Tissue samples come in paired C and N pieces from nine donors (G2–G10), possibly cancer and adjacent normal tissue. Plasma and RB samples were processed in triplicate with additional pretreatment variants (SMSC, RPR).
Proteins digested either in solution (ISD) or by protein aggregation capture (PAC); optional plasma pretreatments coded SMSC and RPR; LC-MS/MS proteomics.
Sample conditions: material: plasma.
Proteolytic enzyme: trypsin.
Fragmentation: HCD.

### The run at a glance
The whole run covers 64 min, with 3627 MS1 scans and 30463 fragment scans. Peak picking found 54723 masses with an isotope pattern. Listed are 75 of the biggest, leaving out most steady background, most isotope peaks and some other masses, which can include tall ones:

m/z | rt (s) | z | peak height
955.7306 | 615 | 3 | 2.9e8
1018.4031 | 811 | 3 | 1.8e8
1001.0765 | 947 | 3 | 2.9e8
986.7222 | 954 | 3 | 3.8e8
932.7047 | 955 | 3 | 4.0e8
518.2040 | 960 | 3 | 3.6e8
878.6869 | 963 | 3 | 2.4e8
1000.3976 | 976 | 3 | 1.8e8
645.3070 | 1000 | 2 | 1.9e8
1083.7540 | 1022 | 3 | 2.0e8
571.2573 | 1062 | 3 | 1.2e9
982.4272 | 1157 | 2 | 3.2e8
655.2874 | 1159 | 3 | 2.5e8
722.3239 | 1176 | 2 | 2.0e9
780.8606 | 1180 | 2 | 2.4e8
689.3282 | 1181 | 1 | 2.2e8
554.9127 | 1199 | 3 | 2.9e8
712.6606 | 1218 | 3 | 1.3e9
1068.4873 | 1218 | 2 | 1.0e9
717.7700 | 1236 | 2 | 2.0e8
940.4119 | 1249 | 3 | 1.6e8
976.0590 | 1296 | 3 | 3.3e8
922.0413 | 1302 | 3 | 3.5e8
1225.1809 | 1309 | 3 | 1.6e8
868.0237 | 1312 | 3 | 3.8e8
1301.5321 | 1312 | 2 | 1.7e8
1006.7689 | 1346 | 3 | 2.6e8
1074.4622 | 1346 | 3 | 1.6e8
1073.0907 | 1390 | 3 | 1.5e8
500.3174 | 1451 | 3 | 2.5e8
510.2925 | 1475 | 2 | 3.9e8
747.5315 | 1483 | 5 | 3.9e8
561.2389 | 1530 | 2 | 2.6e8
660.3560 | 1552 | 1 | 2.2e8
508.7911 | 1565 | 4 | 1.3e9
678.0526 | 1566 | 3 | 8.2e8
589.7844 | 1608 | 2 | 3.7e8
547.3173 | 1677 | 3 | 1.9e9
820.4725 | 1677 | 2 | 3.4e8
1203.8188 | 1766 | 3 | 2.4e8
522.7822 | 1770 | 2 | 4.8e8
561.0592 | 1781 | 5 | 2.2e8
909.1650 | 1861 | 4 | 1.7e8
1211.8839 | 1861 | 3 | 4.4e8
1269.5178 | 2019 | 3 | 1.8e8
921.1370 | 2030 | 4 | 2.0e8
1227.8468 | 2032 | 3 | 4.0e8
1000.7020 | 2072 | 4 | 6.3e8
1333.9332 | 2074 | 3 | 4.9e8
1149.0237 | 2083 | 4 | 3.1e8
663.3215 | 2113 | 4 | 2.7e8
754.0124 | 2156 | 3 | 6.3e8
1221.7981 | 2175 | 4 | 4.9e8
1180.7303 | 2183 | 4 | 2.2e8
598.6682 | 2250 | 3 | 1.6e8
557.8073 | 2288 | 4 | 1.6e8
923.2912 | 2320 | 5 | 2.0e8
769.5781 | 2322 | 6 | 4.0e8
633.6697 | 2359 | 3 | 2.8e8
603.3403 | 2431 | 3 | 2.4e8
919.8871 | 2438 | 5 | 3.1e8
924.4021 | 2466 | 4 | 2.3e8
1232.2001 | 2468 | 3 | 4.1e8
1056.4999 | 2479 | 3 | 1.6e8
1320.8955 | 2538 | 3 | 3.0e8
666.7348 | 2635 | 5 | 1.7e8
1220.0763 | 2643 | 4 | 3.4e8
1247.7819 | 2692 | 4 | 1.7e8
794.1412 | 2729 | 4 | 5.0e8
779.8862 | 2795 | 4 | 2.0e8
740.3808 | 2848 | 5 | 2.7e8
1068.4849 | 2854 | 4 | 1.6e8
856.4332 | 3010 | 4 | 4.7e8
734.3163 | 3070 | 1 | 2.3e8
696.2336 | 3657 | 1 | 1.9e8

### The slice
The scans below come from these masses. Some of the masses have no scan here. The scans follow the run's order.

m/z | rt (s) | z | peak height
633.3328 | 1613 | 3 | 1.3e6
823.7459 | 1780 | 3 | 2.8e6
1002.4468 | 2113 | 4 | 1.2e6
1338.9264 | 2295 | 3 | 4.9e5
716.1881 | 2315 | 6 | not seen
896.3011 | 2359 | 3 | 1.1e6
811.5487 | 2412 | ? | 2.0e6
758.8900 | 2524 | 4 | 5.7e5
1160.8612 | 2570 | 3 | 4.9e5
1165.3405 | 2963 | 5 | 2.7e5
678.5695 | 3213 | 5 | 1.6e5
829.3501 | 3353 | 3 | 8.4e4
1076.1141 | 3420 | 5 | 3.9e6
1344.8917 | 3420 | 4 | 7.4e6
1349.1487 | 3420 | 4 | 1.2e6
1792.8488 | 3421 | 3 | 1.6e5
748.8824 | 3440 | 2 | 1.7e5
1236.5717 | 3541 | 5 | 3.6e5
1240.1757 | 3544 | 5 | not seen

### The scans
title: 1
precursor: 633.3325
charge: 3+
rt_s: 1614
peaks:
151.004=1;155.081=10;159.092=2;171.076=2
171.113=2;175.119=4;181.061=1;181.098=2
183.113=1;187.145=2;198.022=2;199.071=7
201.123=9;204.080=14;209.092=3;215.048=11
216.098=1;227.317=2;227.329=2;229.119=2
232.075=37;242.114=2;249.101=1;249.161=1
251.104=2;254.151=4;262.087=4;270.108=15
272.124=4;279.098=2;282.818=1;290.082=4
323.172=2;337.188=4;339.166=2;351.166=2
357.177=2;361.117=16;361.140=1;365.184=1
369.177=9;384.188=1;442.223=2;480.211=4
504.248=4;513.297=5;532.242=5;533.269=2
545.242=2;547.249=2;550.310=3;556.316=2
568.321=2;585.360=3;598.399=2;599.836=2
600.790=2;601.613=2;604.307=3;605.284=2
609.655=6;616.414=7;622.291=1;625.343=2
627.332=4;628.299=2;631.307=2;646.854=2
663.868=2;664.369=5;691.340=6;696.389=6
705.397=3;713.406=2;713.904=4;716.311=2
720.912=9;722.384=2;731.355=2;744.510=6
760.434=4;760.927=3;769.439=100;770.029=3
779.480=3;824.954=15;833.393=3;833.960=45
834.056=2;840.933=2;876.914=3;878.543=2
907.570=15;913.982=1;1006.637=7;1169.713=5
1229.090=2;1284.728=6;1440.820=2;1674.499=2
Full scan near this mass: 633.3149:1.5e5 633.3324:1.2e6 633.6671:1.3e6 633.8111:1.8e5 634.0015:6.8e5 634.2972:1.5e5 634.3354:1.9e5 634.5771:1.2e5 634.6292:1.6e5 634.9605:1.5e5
Best candidate: AC[Carbamidomethyl]EPGVDYVYKTRLVK
Match confidence: 99%
Fragment annotation: 769.439 [y13 2+] | 833.960 [y14 2+] | 232.075 [b2] | 361.117 [b3] | 824.954 [y14-H2O 2+] | 907.570 [y7] | 204.080 [a2] | 155.081 [internal-PG] | 720.912 [y12 2+] | 369.177 [internal-PGVD] | 1006.637 [y8] | 616.414 [y5] | 609.655 [y15 3+] | 1284.728 [y10] | 744.510 [y6] | 513.297 [y13 3+] | 532.242 [internal-PGVDY] | 290.082 [internal-C[Carbamidomethyl]E] | 272.124 [internal-GVD] | 627.332 [prec-H2O 3+] | 262.087 [internal-C[Carbamidomethyl]E-CO] | 760.434 [y13-H2O 2+] | 254.151 [internal-PGV] | 585.360 [y9 2+] | 760.927 [y13-NH3 2+] | 251.104 [internal-DY-CO] | 1440.820 [y12] | 279.098 [internal-DY] | 598.399 [y5-H2O] | 631.307 [internal-PGVDYV] | 913.982 [y15 2+]

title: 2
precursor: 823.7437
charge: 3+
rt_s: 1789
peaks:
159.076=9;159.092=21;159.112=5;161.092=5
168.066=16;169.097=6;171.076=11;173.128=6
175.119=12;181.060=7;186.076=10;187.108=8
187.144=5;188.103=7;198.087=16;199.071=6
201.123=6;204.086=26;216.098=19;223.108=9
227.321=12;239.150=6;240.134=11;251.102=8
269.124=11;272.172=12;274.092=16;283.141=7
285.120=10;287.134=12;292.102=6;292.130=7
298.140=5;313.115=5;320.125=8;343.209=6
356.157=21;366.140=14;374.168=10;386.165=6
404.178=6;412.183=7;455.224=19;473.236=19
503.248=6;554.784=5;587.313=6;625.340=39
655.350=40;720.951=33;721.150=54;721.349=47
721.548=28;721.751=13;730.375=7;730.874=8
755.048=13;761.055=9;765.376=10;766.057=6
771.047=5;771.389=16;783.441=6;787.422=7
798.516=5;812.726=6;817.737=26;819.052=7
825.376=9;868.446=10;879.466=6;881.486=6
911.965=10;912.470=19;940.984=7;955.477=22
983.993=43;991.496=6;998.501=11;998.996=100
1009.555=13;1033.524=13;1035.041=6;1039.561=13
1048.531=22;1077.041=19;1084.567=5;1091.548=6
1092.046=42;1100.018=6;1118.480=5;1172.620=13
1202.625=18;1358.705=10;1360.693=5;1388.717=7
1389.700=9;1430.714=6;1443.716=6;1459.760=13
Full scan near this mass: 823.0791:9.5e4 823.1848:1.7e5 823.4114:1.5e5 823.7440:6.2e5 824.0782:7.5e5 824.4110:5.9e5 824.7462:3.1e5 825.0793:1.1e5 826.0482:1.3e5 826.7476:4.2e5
Best candidate: ASQSVSSSYLTWYQQKPGQAPR
Match confidence: 99%
Fragment annotation: 998.996 [y17 2+] | 1092.046 [y19 2+] | 625.340 [y6] | 817.737 [prec-H2O 3+] | 955.477 [y16 2+] | 1048.531 [y18 2+] | 356.157 [b4-H2O] | 159.092 [W immonium] | 473.236 [b5] | 455.224 [b5-H2O] | 912.470 [y15 2+ isotope] | 1009.555 [y9] | 1172.620 [y10] | 287.134 [b3] | 175.119 [y1] | 272.172 [y2] | 269.124 [b3-H2O] | 374.168 [b4] | 1358.705 [y11] | 911.965 [y15 2+] | 868.446 [y14 2+] | 159.076 [b2] | 730.874 [y12 2+ isotope] | 283.141 [internal-PGQ] | 730.375 [y12 2+] | 343.209 [y3] | 881.486 [y8]

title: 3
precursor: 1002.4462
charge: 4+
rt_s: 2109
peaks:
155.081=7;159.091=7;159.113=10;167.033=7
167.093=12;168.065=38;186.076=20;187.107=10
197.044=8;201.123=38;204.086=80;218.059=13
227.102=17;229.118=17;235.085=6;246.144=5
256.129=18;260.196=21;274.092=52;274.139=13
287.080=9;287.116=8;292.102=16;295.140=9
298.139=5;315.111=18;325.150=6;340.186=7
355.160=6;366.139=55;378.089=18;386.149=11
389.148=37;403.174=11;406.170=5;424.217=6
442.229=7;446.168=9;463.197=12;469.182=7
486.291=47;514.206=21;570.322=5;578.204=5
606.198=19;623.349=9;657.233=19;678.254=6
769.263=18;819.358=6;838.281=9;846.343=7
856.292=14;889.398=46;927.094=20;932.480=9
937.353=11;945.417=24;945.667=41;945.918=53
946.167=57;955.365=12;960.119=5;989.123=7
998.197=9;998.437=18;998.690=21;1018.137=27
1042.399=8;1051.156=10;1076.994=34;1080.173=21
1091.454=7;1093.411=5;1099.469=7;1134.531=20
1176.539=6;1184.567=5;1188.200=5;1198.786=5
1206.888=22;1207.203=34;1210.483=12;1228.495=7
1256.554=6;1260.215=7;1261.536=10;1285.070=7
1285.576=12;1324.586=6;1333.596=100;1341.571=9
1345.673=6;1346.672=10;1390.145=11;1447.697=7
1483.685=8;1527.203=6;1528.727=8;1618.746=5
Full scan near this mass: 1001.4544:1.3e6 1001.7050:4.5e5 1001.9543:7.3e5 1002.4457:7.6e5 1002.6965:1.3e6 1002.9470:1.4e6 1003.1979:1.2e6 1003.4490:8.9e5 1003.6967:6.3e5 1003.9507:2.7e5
Best candidate: DLC[Carbamidomethyl]GC[Carbamidomethyl]YSVSSVLPGC[Carbamidomethyl]AQPWNHGETFTC[Carbamidomethyl]TAAH[Carbamidomethyl]PELK
Match confidence: 45%
Could also be: DLC[Carbamidomethyl]GC[Carbamidomethyl]YSVSSVLPGC[Carbamidomethyl]AQPWNHGE[Carbamidomethyl]TFTC[Carbamidomethyl]TAAHPELK 10%; something else 45%
The peaks do not settle the modification site.
Fragment annotation under the best match: 1333.596 [y23 2+] | 946.167 [y33 4+ 3rd isotope] | 945.918 [y33 4+ 2nd isotope] | 486.291 [y4] | 889.398 [y23 3+] | 945.667 [y33 4+ isotope] | 201.123 [a2] | 389.148 [b3] | 1076.994 [y18 2+] | 1018.137 [y27 3+] | 945.417 [y33 4+] | 1206.888 [y32 3+] | 260.196 [y2] | 1080.173 [y29 3+] | 514.206 [internal-PGC[Carbamidomethyl]AQ] | 1134.531 [y30 3+] | 927.094 [y24 3+] | 606.198 [b5] | 769.263 [b6] | 315.111 [internal-PGC[Carbamidomethyl]] | 256.129 [internal-SVS-H2O] | 378.089 [internal-C[Carbamidomethyl]GC[Carbamidomethyl]] | 227.102 [internal-PE] | 229.118 [b2] | 856.292 [b7] | 218.059 [internal-C[Carbamidomethyl]G] | 274.139 [internal-SVS] | 1210.483 [b11-H2O] | 955.365 [b8] | 1285.576 [y22 2+ isotope] | 937.353 [b8-H2O] | 1390.145 [y24 2+] | 386.149 [internal-PGC[Carbamidomethyl]A] | 159.113 [internal-SV-CO] | 1051.156 [y28 3+] | 187.107 [internal-SV] | 998.197 [prec-NH3 4+] | 446.168 [b4] | 838.281 [b7-H2O] | 1341.571 [b12] | 1042.399 [b9] | 159.091 [W immonium] | 155.081 [internal-PG] | 340.186 [internal-PEL] | 989.123 [y26 3+] | 1228.495 [b11] | 1260.215 [y33 3+] | 1285.070 [y22 2+] | 1176.539 [y20 2+] | 1256.554 [y21 2+] | 1324.586 [y23-H2O 2+] | 1184.567 [y10] | 578.204 [a5] | 960.119 [y25 3+] | 1618.746 [y14]

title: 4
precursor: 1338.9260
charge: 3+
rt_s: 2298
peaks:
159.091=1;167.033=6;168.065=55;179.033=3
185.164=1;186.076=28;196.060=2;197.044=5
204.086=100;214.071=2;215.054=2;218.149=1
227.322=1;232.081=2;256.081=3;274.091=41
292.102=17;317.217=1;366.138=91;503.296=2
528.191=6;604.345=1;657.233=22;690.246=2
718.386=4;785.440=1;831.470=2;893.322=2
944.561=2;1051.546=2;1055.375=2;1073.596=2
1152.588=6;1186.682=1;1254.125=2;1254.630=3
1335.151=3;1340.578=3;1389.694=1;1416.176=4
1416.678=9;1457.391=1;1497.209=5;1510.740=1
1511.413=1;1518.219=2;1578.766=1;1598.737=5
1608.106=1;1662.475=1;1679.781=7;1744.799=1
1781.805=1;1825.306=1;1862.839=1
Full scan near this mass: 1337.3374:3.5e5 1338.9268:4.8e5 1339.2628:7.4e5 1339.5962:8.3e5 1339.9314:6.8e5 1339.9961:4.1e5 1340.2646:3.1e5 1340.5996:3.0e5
Best candidate: VLSN[Glycan:HexNAc4Hex5NeuAc1]NSDANLELINTWVAK
Match confidence: 90%
Fragment annotation: 204.086 [oxonium HexNAc] | 366.138 [oxonium HexHexNAc] | 168.065 [oxonium HexNAc-2H2O] | 274.091 [oxonium NeuAc-H2O] | 186.076 [oxonium HexNAc-H2O] | 657.233 [oxonium HexHexNAcNeuAc] | 292.102 [oxonium NeuAc] | 1416.678 [Y4 2+ isotope] | 528.191 [oxonium Hex2HexNAc] | 1152.588 [Y1 2+] | 1497.209 [Y5 2+] | 1416.176 [Y4 2+] | 718.386 [y6] | 1335.151 [Y3 2+] | 1254.630 [Y2 2+ isotope] | 944.561 [y8] | 503.296 [y4] | 831.470 [y7] | 1073.596 [y9] | 1254.125 [Y2 2+] | 218.149 [y2] | 159.091 [W immonium] | 1186.682 [y10] | 317.217 [y3] | 185.164 [a2] | 604.345 [y5]

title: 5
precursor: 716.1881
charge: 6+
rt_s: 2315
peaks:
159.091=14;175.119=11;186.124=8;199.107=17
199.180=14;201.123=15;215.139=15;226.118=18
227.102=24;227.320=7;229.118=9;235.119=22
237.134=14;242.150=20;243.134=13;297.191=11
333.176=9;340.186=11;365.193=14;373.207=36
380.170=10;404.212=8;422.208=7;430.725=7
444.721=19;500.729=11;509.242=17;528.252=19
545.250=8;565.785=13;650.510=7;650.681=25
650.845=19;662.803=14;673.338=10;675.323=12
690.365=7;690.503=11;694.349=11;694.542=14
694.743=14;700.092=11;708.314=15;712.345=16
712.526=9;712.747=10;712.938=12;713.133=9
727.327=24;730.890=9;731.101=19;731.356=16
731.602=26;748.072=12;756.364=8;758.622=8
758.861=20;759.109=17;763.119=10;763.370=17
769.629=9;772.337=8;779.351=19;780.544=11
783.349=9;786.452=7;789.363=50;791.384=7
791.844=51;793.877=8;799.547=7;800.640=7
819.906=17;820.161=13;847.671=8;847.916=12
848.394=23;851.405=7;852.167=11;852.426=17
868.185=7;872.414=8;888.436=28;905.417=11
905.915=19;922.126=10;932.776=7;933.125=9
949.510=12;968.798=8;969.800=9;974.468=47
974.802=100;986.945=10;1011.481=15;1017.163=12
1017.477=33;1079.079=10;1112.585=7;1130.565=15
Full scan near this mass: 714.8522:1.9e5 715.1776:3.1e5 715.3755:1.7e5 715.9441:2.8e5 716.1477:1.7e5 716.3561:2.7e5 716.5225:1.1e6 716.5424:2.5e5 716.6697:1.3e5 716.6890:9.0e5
Best candidate: VHQYFNVELIQPGAVKVYAYYNLEESC[Carbamidomethyl]TRFYHPEK
Match confidence: 99%
Fragment annotation: 974.802 [y24 3+ isotope] | 791.844 [y12 2+] | 789.363 [b6] | 974.468 [y24 3+] | 373.207 [y3] | 1017.477 [b8] | 888.436 [b7] | 727.327 [y11 2+] | 848.394 [y13 2+] | 444.721 [b7 2+] | 528.252 [b4] | 905.915 [y14 2+ isotope] | 226.118 [internal-PGA] | 509.242 [b8 2+] | 1130.565 [b9] | 662.803 [y10 2+] | 365.193 [b3] | 237.134 [b2] | 565.785 [b9 2+] | 675.323 [b5] | 1017.163 [y25 3+] | 905.417 [y14 2+] | 500.729 [b8-NH3 2+] | 986.945 [y15 2+] | 1079.079 [b19 2+] | 673.338 [y5] | 545.250 [internal-FYHP] | 772.337 [b6-NH3]

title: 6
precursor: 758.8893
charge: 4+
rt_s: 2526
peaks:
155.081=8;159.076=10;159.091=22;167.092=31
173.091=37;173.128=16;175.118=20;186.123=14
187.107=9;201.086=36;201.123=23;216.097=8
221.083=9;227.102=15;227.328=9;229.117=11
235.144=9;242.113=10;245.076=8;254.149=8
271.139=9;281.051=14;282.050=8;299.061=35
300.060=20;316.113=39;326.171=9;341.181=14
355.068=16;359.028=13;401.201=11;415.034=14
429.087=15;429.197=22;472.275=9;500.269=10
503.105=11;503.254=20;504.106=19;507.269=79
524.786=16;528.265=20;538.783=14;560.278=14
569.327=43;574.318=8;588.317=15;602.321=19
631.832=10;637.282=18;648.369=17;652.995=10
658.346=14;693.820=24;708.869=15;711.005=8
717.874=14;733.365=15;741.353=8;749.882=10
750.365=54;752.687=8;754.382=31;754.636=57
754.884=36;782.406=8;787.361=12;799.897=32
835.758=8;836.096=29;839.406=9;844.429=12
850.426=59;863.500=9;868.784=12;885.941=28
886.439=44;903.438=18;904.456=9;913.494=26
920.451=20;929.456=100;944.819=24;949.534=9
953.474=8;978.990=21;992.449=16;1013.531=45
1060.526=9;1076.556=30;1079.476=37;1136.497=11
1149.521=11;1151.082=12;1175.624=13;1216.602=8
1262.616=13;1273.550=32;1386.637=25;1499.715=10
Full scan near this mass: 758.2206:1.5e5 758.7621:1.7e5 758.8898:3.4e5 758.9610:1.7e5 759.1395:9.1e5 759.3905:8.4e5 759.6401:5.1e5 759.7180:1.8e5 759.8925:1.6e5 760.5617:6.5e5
Best candidate: AEDLVGKSLYVSATVILH[Carbamidomethyl]SGSDMVQAER
Match confidence: 75%
Could also be: something else 25%
Fragment annotation: 929.456 [y17 2+] | 850.426 [y15 2+] | 754.636 [prec-NH3 4+] | 750.365 [y13 2+] | 886.439 [y16 2+ isotope] | 316.113 [b3] | 1079.476 [y10] | 173.091 [a2] | 201.086 [b2] | 754.884 [prec-NH3 4+ isotope] | 1273.550 [y11] | 799.897 [y14 2+] | 754.382 [prec-H2O 4+] | 1076.556 [b10] | 885.941 [y16 2+] | 913.494 [b9] | 1386.637 [y12] | 693.820 [y12 2+] | 944.819 [y26 3+] | 201.123 [internal-SL] | 429.197 [b4] | 978.990 [y18 2+] | 175.118 [y1] | 920.451 [y17-H2O 2+] | 503.254 [y4] | 528.265 [b5] | 602.321 [y5] | 637.282 [y11 2+] | 173.128 [internal-SL-CO] | 992.449 [y9] | 733.365 [y6] | 588.317 [b11 2+] | 708.869 [b14-H2O 2+] | 658.346 [b13-H2O 2+] | 186.123 [internal-GK] | 538.783 [b10 2+] | 717.874 [b14 2+] | 1175.624 [b11] | 868.784 [y24 3+] | 401.201 [a4] | 229.117 [internal-DL] | 1499.715 [y13] | 652.995 [y18 3+] | 631.832 [b12 2+] | 500.269 [a5] | 159.076 [internal-SA] | 1060.526 [y19 2+] | 187.107 [internal-VS] | 741.353 [y13-H2O 2+] | 953.474 [b27 3+] | 782.406 [b8-H2O] | 835.758 [y23 3+] | 245.076 [internal-ED]

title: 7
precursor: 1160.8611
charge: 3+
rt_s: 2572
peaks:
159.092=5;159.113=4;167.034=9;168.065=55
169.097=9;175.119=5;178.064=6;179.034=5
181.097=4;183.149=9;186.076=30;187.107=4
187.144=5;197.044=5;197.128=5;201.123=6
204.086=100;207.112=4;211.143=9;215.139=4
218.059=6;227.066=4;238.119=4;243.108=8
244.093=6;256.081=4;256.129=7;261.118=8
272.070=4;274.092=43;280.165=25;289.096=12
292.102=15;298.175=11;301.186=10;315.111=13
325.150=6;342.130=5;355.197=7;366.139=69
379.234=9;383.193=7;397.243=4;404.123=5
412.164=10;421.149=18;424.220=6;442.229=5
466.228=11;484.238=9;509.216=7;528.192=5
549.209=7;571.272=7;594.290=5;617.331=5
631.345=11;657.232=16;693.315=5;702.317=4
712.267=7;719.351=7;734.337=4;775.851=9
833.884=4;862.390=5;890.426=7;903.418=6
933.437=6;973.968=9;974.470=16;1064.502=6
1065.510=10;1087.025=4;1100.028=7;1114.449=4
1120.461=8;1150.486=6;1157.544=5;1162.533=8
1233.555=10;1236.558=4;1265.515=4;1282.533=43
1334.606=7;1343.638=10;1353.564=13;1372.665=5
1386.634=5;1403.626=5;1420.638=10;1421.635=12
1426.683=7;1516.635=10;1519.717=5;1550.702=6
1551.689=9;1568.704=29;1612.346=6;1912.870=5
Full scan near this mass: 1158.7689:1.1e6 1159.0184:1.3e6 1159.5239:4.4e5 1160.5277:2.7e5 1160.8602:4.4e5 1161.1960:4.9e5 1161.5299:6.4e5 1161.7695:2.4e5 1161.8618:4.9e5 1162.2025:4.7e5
Best candidate: C[Carbamidomethyl]GPPPPIDNGDITSFPLSVYAPASSVEYQC[Carbamidomethyl]QN
Match confidence: 99%
Fragment annotation: 1282.533 [y11] | 1568.704 [b15] | 280.165 [internal-PLS-H2O] | 421.149 [y3] | 315.111 [b3] | 1353.564 [y12] | 1421.635 [b14] | 298.175 [internal-PLS] | 631.345 [internal-PLSVYA] | 1233.555 [b12] | 412.164 [b4] | 1516.635 [y13] | 1551.689 [b15-NH3] | 261.118 [y2] | 243.108 [y2-H2O] | 1120.461 [b11] | 549.209 [y4] | 719.351 [b7] | 571.272 [internal-PASSVE] | 256.129 [internal-PAS] | 1334.606 [b13] | 712.267 [y5] | 509.216 [b5] | 1550.702 [b15-H2O] | 244.093 [y2-NH3] | 218.059 [b2] | 1403.626 [b14-H2O] | 594.290 [internal-PPIDNG] | 442.229 [internal-PASSV] | 1912.870 [y17] | 404.123 [y3-NH3] | 617.331 [internal-PPPPID] | 238.119 [internal-PAS-H2O] | 397.243 [internal-PLSV] | 1114.449 [y9] | 1265.515 [y11-NH3]

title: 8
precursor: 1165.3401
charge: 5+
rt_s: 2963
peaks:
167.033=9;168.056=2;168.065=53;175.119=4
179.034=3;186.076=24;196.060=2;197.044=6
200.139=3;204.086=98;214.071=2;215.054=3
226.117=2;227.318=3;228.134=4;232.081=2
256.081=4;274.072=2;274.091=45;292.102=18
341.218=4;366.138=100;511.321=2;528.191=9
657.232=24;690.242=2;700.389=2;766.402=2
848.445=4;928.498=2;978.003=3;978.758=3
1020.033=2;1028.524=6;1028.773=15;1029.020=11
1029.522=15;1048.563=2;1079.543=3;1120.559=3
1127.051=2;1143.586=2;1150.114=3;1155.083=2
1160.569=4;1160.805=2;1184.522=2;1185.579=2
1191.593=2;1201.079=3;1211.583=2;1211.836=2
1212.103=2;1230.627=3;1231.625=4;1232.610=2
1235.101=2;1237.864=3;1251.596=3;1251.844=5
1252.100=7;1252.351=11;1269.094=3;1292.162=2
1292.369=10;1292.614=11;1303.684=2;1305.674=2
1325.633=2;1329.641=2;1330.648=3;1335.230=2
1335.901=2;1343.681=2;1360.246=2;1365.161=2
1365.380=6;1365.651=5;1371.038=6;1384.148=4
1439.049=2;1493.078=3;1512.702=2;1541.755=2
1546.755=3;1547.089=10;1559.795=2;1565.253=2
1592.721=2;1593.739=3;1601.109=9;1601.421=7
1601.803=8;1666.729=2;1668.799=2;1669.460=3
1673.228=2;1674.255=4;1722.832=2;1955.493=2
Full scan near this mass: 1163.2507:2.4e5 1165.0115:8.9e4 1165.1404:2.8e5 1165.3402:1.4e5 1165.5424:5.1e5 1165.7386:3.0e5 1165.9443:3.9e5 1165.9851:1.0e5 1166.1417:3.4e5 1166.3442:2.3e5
Best candidate: NLLVALKDFHSEYIVSASN[Glycan:HexNAc4Hex5NeuAc1]FTSQLSSQVEQFLHR picked at isotope +1
Match confidence: 90%
Fragment annotation: 366.138 [oxonium HexHexNAc] | 204.086 [oxonium HexNAc] | 168.065 [oxonium HexNAc-2H2O] | 274.091 [oxonium NeuAc-H2O] | 186.076 [oxonium HexNAc-H2O] | 657.232 [oxonium HexHexNAcNeuAc] | 292.102 [oxonium NeuAc] | 1028.773 [Y1 4+ isotope] | 1029.020 [Y1 4+ 2nd isotope] | 1547.089 [Y4 3+ isotope] | 528.191 [oxonium Hex2HexNAc] | 1371.038 [Y1 3+] | 1028.524 [Y1 4+] | 175.119 [y1] | 1231.625 [y10 isotope] | 341.218 [b3] | 228.134 [b2] | 200.139 [a2] | 1230.627 [y10] | 1546.755 [Y4 3+] | 511.321 [b5] | 1143.586 [y9] | 1541.755 [y13-NH3] | 928.498 [y7] | 700.389 [y5]

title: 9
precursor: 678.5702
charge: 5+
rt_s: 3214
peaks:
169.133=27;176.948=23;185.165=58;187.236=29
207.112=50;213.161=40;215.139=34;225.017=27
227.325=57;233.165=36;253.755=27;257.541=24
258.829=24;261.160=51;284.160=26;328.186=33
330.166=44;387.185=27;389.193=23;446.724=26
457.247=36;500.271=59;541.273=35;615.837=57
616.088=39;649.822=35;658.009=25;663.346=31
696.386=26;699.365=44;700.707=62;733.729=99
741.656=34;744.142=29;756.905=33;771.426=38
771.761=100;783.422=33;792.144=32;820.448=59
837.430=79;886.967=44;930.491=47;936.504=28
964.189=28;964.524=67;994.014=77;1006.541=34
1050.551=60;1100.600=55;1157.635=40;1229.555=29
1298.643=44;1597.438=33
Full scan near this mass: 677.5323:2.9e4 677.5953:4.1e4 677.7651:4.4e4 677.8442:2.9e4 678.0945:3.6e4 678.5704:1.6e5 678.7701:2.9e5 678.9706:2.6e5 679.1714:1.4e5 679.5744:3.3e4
Best candidate: LTDVAPVSFFLVLDVVYLVYESKHLHEGAK
Match confidence: 99%
Fragment annotation: 771.761 [y20 3+ isotope] | 733.729 [y19 3+] | 837.430 [y14 2+] | 994.014 [y17 2+] | 700.707 [y18 3+] | 1050.551 [y18 2+] | 820.448 [y21 3+] | 500.271 [b5] | 185.165 [internal-LV-CO] | 261.160 [internal-FL] | 930.491 [b9] | 699.365 [y12 2+] | 886.967 [y15 2+] | 1298.643 [y11] | 330.166 [b3] | 213.161 [internal-LV] | 771.426 [y20 3+] | 233.165 [internal-FL-CO] | 541.273 [y5] | 649.822 [y11 2+] | 215.139 [b2] | 1006.541 [y9] | 328.186 [internal-VLD] | 783.422 [b8] | 936.504 [y16 2+] | 387.185 [y4-NH3] | 696.386 [b7] | 284.160 [internal-PVS]

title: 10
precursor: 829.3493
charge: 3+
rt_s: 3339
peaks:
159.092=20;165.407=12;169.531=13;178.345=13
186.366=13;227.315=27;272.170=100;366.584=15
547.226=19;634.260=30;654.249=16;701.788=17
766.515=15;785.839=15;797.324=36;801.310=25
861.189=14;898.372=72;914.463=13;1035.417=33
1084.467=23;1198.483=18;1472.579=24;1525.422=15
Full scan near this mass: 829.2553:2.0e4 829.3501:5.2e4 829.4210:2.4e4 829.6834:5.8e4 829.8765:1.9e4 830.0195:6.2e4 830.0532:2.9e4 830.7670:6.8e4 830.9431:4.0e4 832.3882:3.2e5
Best candidate: HSGEENFYAYGFSVTYSC[Carbamidomethyl]DPR
Match confidence: 99%
Fragment annotation: 272.170 [y2] | 898.372 [y7] | 797.324 [y6] | 1035.417 [b9] | 634.260 [y5] | 801.310 [b7] | 1472.579 [b13-NH3] | 1084.467 [y9] | 547.226 [y4] | 1198.483 [b10] | 701.788 [b12 2+] | 654.249 [b6] | 785.839 [b14-H2O 2+]

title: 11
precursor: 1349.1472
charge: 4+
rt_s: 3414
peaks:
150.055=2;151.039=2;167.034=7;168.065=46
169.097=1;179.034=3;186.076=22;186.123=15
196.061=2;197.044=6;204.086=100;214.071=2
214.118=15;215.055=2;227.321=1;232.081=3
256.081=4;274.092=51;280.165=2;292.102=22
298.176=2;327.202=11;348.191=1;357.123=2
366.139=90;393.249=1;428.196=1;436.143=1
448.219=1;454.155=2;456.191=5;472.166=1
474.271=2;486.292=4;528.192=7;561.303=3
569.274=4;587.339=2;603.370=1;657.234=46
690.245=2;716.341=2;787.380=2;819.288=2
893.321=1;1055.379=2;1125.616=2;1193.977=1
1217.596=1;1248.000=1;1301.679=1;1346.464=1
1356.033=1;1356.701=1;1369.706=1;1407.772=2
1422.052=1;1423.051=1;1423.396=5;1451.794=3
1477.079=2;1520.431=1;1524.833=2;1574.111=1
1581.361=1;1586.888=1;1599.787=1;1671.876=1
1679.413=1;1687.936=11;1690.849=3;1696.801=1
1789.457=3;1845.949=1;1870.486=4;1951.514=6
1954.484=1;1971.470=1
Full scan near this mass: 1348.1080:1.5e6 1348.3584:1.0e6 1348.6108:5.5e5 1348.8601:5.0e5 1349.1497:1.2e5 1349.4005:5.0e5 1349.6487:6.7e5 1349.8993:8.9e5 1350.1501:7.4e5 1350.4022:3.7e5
Best candidate: not identified

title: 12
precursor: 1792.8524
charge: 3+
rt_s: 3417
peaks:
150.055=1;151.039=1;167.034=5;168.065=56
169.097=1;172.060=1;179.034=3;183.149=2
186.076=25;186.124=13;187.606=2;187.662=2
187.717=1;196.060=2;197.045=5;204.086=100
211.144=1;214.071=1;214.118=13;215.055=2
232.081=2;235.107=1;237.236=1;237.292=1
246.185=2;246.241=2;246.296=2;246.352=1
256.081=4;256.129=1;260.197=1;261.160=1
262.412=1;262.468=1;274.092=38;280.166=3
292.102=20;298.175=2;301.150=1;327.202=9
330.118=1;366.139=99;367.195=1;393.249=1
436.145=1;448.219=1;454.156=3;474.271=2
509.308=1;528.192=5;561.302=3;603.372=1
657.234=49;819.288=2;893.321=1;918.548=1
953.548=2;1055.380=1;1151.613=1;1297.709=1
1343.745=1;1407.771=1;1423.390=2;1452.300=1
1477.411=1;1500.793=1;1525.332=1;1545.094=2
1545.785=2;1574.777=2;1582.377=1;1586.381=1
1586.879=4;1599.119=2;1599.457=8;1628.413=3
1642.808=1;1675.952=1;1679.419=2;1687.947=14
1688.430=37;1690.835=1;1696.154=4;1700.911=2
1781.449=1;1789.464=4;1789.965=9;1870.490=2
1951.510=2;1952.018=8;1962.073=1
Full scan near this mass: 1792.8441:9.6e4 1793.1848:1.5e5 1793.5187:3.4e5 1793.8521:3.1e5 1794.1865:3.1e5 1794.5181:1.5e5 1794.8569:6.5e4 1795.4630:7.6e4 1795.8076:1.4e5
Best candidate: NVIFSPLSISTALAFLSLGAHN[Glycan:HexNAc4Hex5NeuAc2]TTLTEILK
Match confidence: 90%
Fragment annotation: 204.086 [oxonium HexNAc] | 366.139 [oxonium HexHexNAc] | 168.065 [oxonium HexNAc-2H2O] | 657.234 [oxonium HexHexNAcNeuAc] | 274.092 [oxonium NeuAc-H2O] | 186.076 [oxonium HexNAc-H2O] | 292.102 [oxonium NeuAc] | 186.124 [a2] | 214.118 [b2] | 1789.965 [Y2 2+ isotope] | 327.202 [b3] | 1952.018 [Y4 2+ isotope] | 528.192 [oxonium Hex2HexNAc] | 1586.879 [Y0 2+ isotope] | 1789.464 [Y2 2+] | 561.302 [b5] | 280.166 [internal-SPL-H2O] | 1870.490 [Y3 2+] | 474.271 [b4] | 1951.510 [Y4 2+] | 298.175 [internal-SPL] | 953.548 [b9-H2O] | 183.149 [internal-PL-CO] | 603.372 [y5] | 918.548 [y8] | 235.107 [internal-FS] | 261.160 [internal-IF] | 1586.381 [Y0 2+] | 1343.745 [b13] | 211.144 [internal-PL] | 260.197 [y2] | 1297.709 [y12]

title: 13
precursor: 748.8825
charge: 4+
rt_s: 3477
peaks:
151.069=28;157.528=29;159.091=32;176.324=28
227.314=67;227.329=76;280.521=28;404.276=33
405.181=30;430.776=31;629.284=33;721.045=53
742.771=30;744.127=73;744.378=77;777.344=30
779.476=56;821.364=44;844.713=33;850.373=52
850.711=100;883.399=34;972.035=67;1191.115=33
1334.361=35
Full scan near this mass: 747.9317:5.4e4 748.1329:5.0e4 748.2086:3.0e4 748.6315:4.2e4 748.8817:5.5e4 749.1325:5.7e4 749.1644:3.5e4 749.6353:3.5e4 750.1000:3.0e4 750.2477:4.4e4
Best candidate: not identified

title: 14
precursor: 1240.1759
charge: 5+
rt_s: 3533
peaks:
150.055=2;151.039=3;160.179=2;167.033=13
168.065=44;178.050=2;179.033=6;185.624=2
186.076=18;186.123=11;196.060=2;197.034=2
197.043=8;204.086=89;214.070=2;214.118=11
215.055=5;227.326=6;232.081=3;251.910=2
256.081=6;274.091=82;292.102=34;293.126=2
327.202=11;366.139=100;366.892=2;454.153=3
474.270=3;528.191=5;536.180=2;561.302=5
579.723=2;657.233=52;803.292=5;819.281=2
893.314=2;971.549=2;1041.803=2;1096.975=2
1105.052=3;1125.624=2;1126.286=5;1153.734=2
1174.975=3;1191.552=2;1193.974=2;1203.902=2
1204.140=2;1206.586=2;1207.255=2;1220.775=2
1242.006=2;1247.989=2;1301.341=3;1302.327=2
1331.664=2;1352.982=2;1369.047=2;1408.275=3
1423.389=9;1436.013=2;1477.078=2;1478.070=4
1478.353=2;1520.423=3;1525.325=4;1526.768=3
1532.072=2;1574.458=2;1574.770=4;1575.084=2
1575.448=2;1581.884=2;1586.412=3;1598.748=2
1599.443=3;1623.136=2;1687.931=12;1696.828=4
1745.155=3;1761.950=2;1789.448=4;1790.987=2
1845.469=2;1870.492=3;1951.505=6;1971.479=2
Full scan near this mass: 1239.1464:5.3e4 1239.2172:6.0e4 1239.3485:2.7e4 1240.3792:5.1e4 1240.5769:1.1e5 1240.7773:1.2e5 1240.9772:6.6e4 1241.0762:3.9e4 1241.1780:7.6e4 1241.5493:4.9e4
Best candidate: NVIFSPLSISTALAFLSLGAHN[Glycan:HexNAc5Hex7NeuAc3]TTLTEILK picked at isotope +2
Match confidence: 90%
Fragment annotation: 366.139 [oxonium HexHexNAc] | 204.086 [oxonium HexNAc] | 274.091 [oxonium NeuAc-H2O] | 657.233 [oxonium HexHexNAcNeuAc] | 168.065 [oxonium HexNAc-2H2O] | 292.102 [oxonium NeuAc] | 186.076 [oxonium HexNAc-H2O] | 1687.931 [Y1 2+] | 214.118 [b2] | 186.123 [a2] | 327.202 [b3] | 1951.505 [Y4 2+] | 528.191 [oxonium Hex2HexNAc] | 561.302 [b5] | 1789.448 [Y2 2+] | 1870.492 [Y3 2+] | 474.270 [b4] | 1301.341 [Y4 3+] | 1125.624 [Y1 3+] | 971.549 [b9]

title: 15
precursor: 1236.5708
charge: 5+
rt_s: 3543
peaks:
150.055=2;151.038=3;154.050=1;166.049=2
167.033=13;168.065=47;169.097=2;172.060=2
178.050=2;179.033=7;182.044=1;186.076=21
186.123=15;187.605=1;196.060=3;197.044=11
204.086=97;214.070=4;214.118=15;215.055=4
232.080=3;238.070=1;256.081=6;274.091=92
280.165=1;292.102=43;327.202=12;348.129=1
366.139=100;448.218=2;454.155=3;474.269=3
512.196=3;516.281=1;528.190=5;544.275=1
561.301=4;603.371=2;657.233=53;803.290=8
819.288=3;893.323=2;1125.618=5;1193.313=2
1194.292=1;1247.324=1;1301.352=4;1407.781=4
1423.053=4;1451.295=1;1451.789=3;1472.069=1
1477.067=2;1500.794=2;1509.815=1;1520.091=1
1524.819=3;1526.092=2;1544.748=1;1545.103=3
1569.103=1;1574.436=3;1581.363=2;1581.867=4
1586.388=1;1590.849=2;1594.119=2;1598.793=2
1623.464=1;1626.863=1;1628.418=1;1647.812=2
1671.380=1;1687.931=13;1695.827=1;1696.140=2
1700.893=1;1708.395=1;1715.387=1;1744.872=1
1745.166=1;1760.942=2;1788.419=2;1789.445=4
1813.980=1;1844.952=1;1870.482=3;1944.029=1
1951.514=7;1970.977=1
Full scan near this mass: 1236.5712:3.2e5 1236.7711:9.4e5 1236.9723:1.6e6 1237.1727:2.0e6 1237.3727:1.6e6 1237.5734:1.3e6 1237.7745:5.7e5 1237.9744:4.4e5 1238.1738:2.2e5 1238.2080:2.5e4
Best candidate: none found

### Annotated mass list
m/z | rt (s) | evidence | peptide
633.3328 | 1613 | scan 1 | AC[Carbamidomethyl]EPGVDYVYKTRLVK
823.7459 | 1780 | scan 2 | ASQSVSSSYLTWYQQKPGQAPR
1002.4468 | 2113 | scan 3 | DLC[Carbamidomethyl]GC[Carbamidomethyl]YSVSSVLPGC[Carbamidomethyl]AQPWNHGETFTC[Carbamidomethyl]TAAH[Carbamidomethyl]PELK (only a guess)
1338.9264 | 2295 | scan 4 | VLSN[Glycan:HexNAc4Hex5NeuAc1]NSDANLELINTWVAK
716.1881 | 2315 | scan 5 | VHQYFNVELIQPGAVKVYAYYNLEESC[Carbamidomethyl]TRFYHPEK
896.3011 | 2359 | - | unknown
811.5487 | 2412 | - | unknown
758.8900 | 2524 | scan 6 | AEDLVGKSLYVSATVILH[Carbamidomethyl]SGSDMVQAER (uncertain)
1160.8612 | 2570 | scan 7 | C[Carbamidomethyl]GPPPPIDNGDITSFPLSVYAPASSVEYQC[Carbamidomethyl]QN
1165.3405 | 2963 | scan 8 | NLLVALKDFHSEYIVSASN[Glycan:HexNAc4Hex5NeuAc1]FTSQLSSQVEQFLHR picked at isotope +1
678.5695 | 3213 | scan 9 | LTDVAPVSFFLVLDVVYLVYESKHLHEGAK
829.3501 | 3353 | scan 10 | HSGEENFYAYGFSVTYSC[Carbamidomethyl]DPR
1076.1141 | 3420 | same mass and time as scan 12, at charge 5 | NVIFSPLSISTALAFLSLGAHN[Glycan:HexNAc4Hex5NeuAc2]TTLTEILK
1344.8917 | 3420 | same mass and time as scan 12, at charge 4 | NVIFSPLSISTALAFLSLGAHN[Glycan:HexNAc4Hex5NeuAc2]TTLTEILK
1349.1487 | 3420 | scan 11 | unknown
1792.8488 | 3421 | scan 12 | NVIFSPLSISTALAFLSLGAHN[Glycan:HexNAc4Hex5NeuAc2]TTLTEILK
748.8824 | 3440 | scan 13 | unknown
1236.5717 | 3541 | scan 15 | unknown
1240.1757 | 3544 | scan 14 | NVIFSPLSISTALAFLSLGAHN[Glycan:HexNAc5Hex7NeuAc3]TTLTEILK picked at isotope +2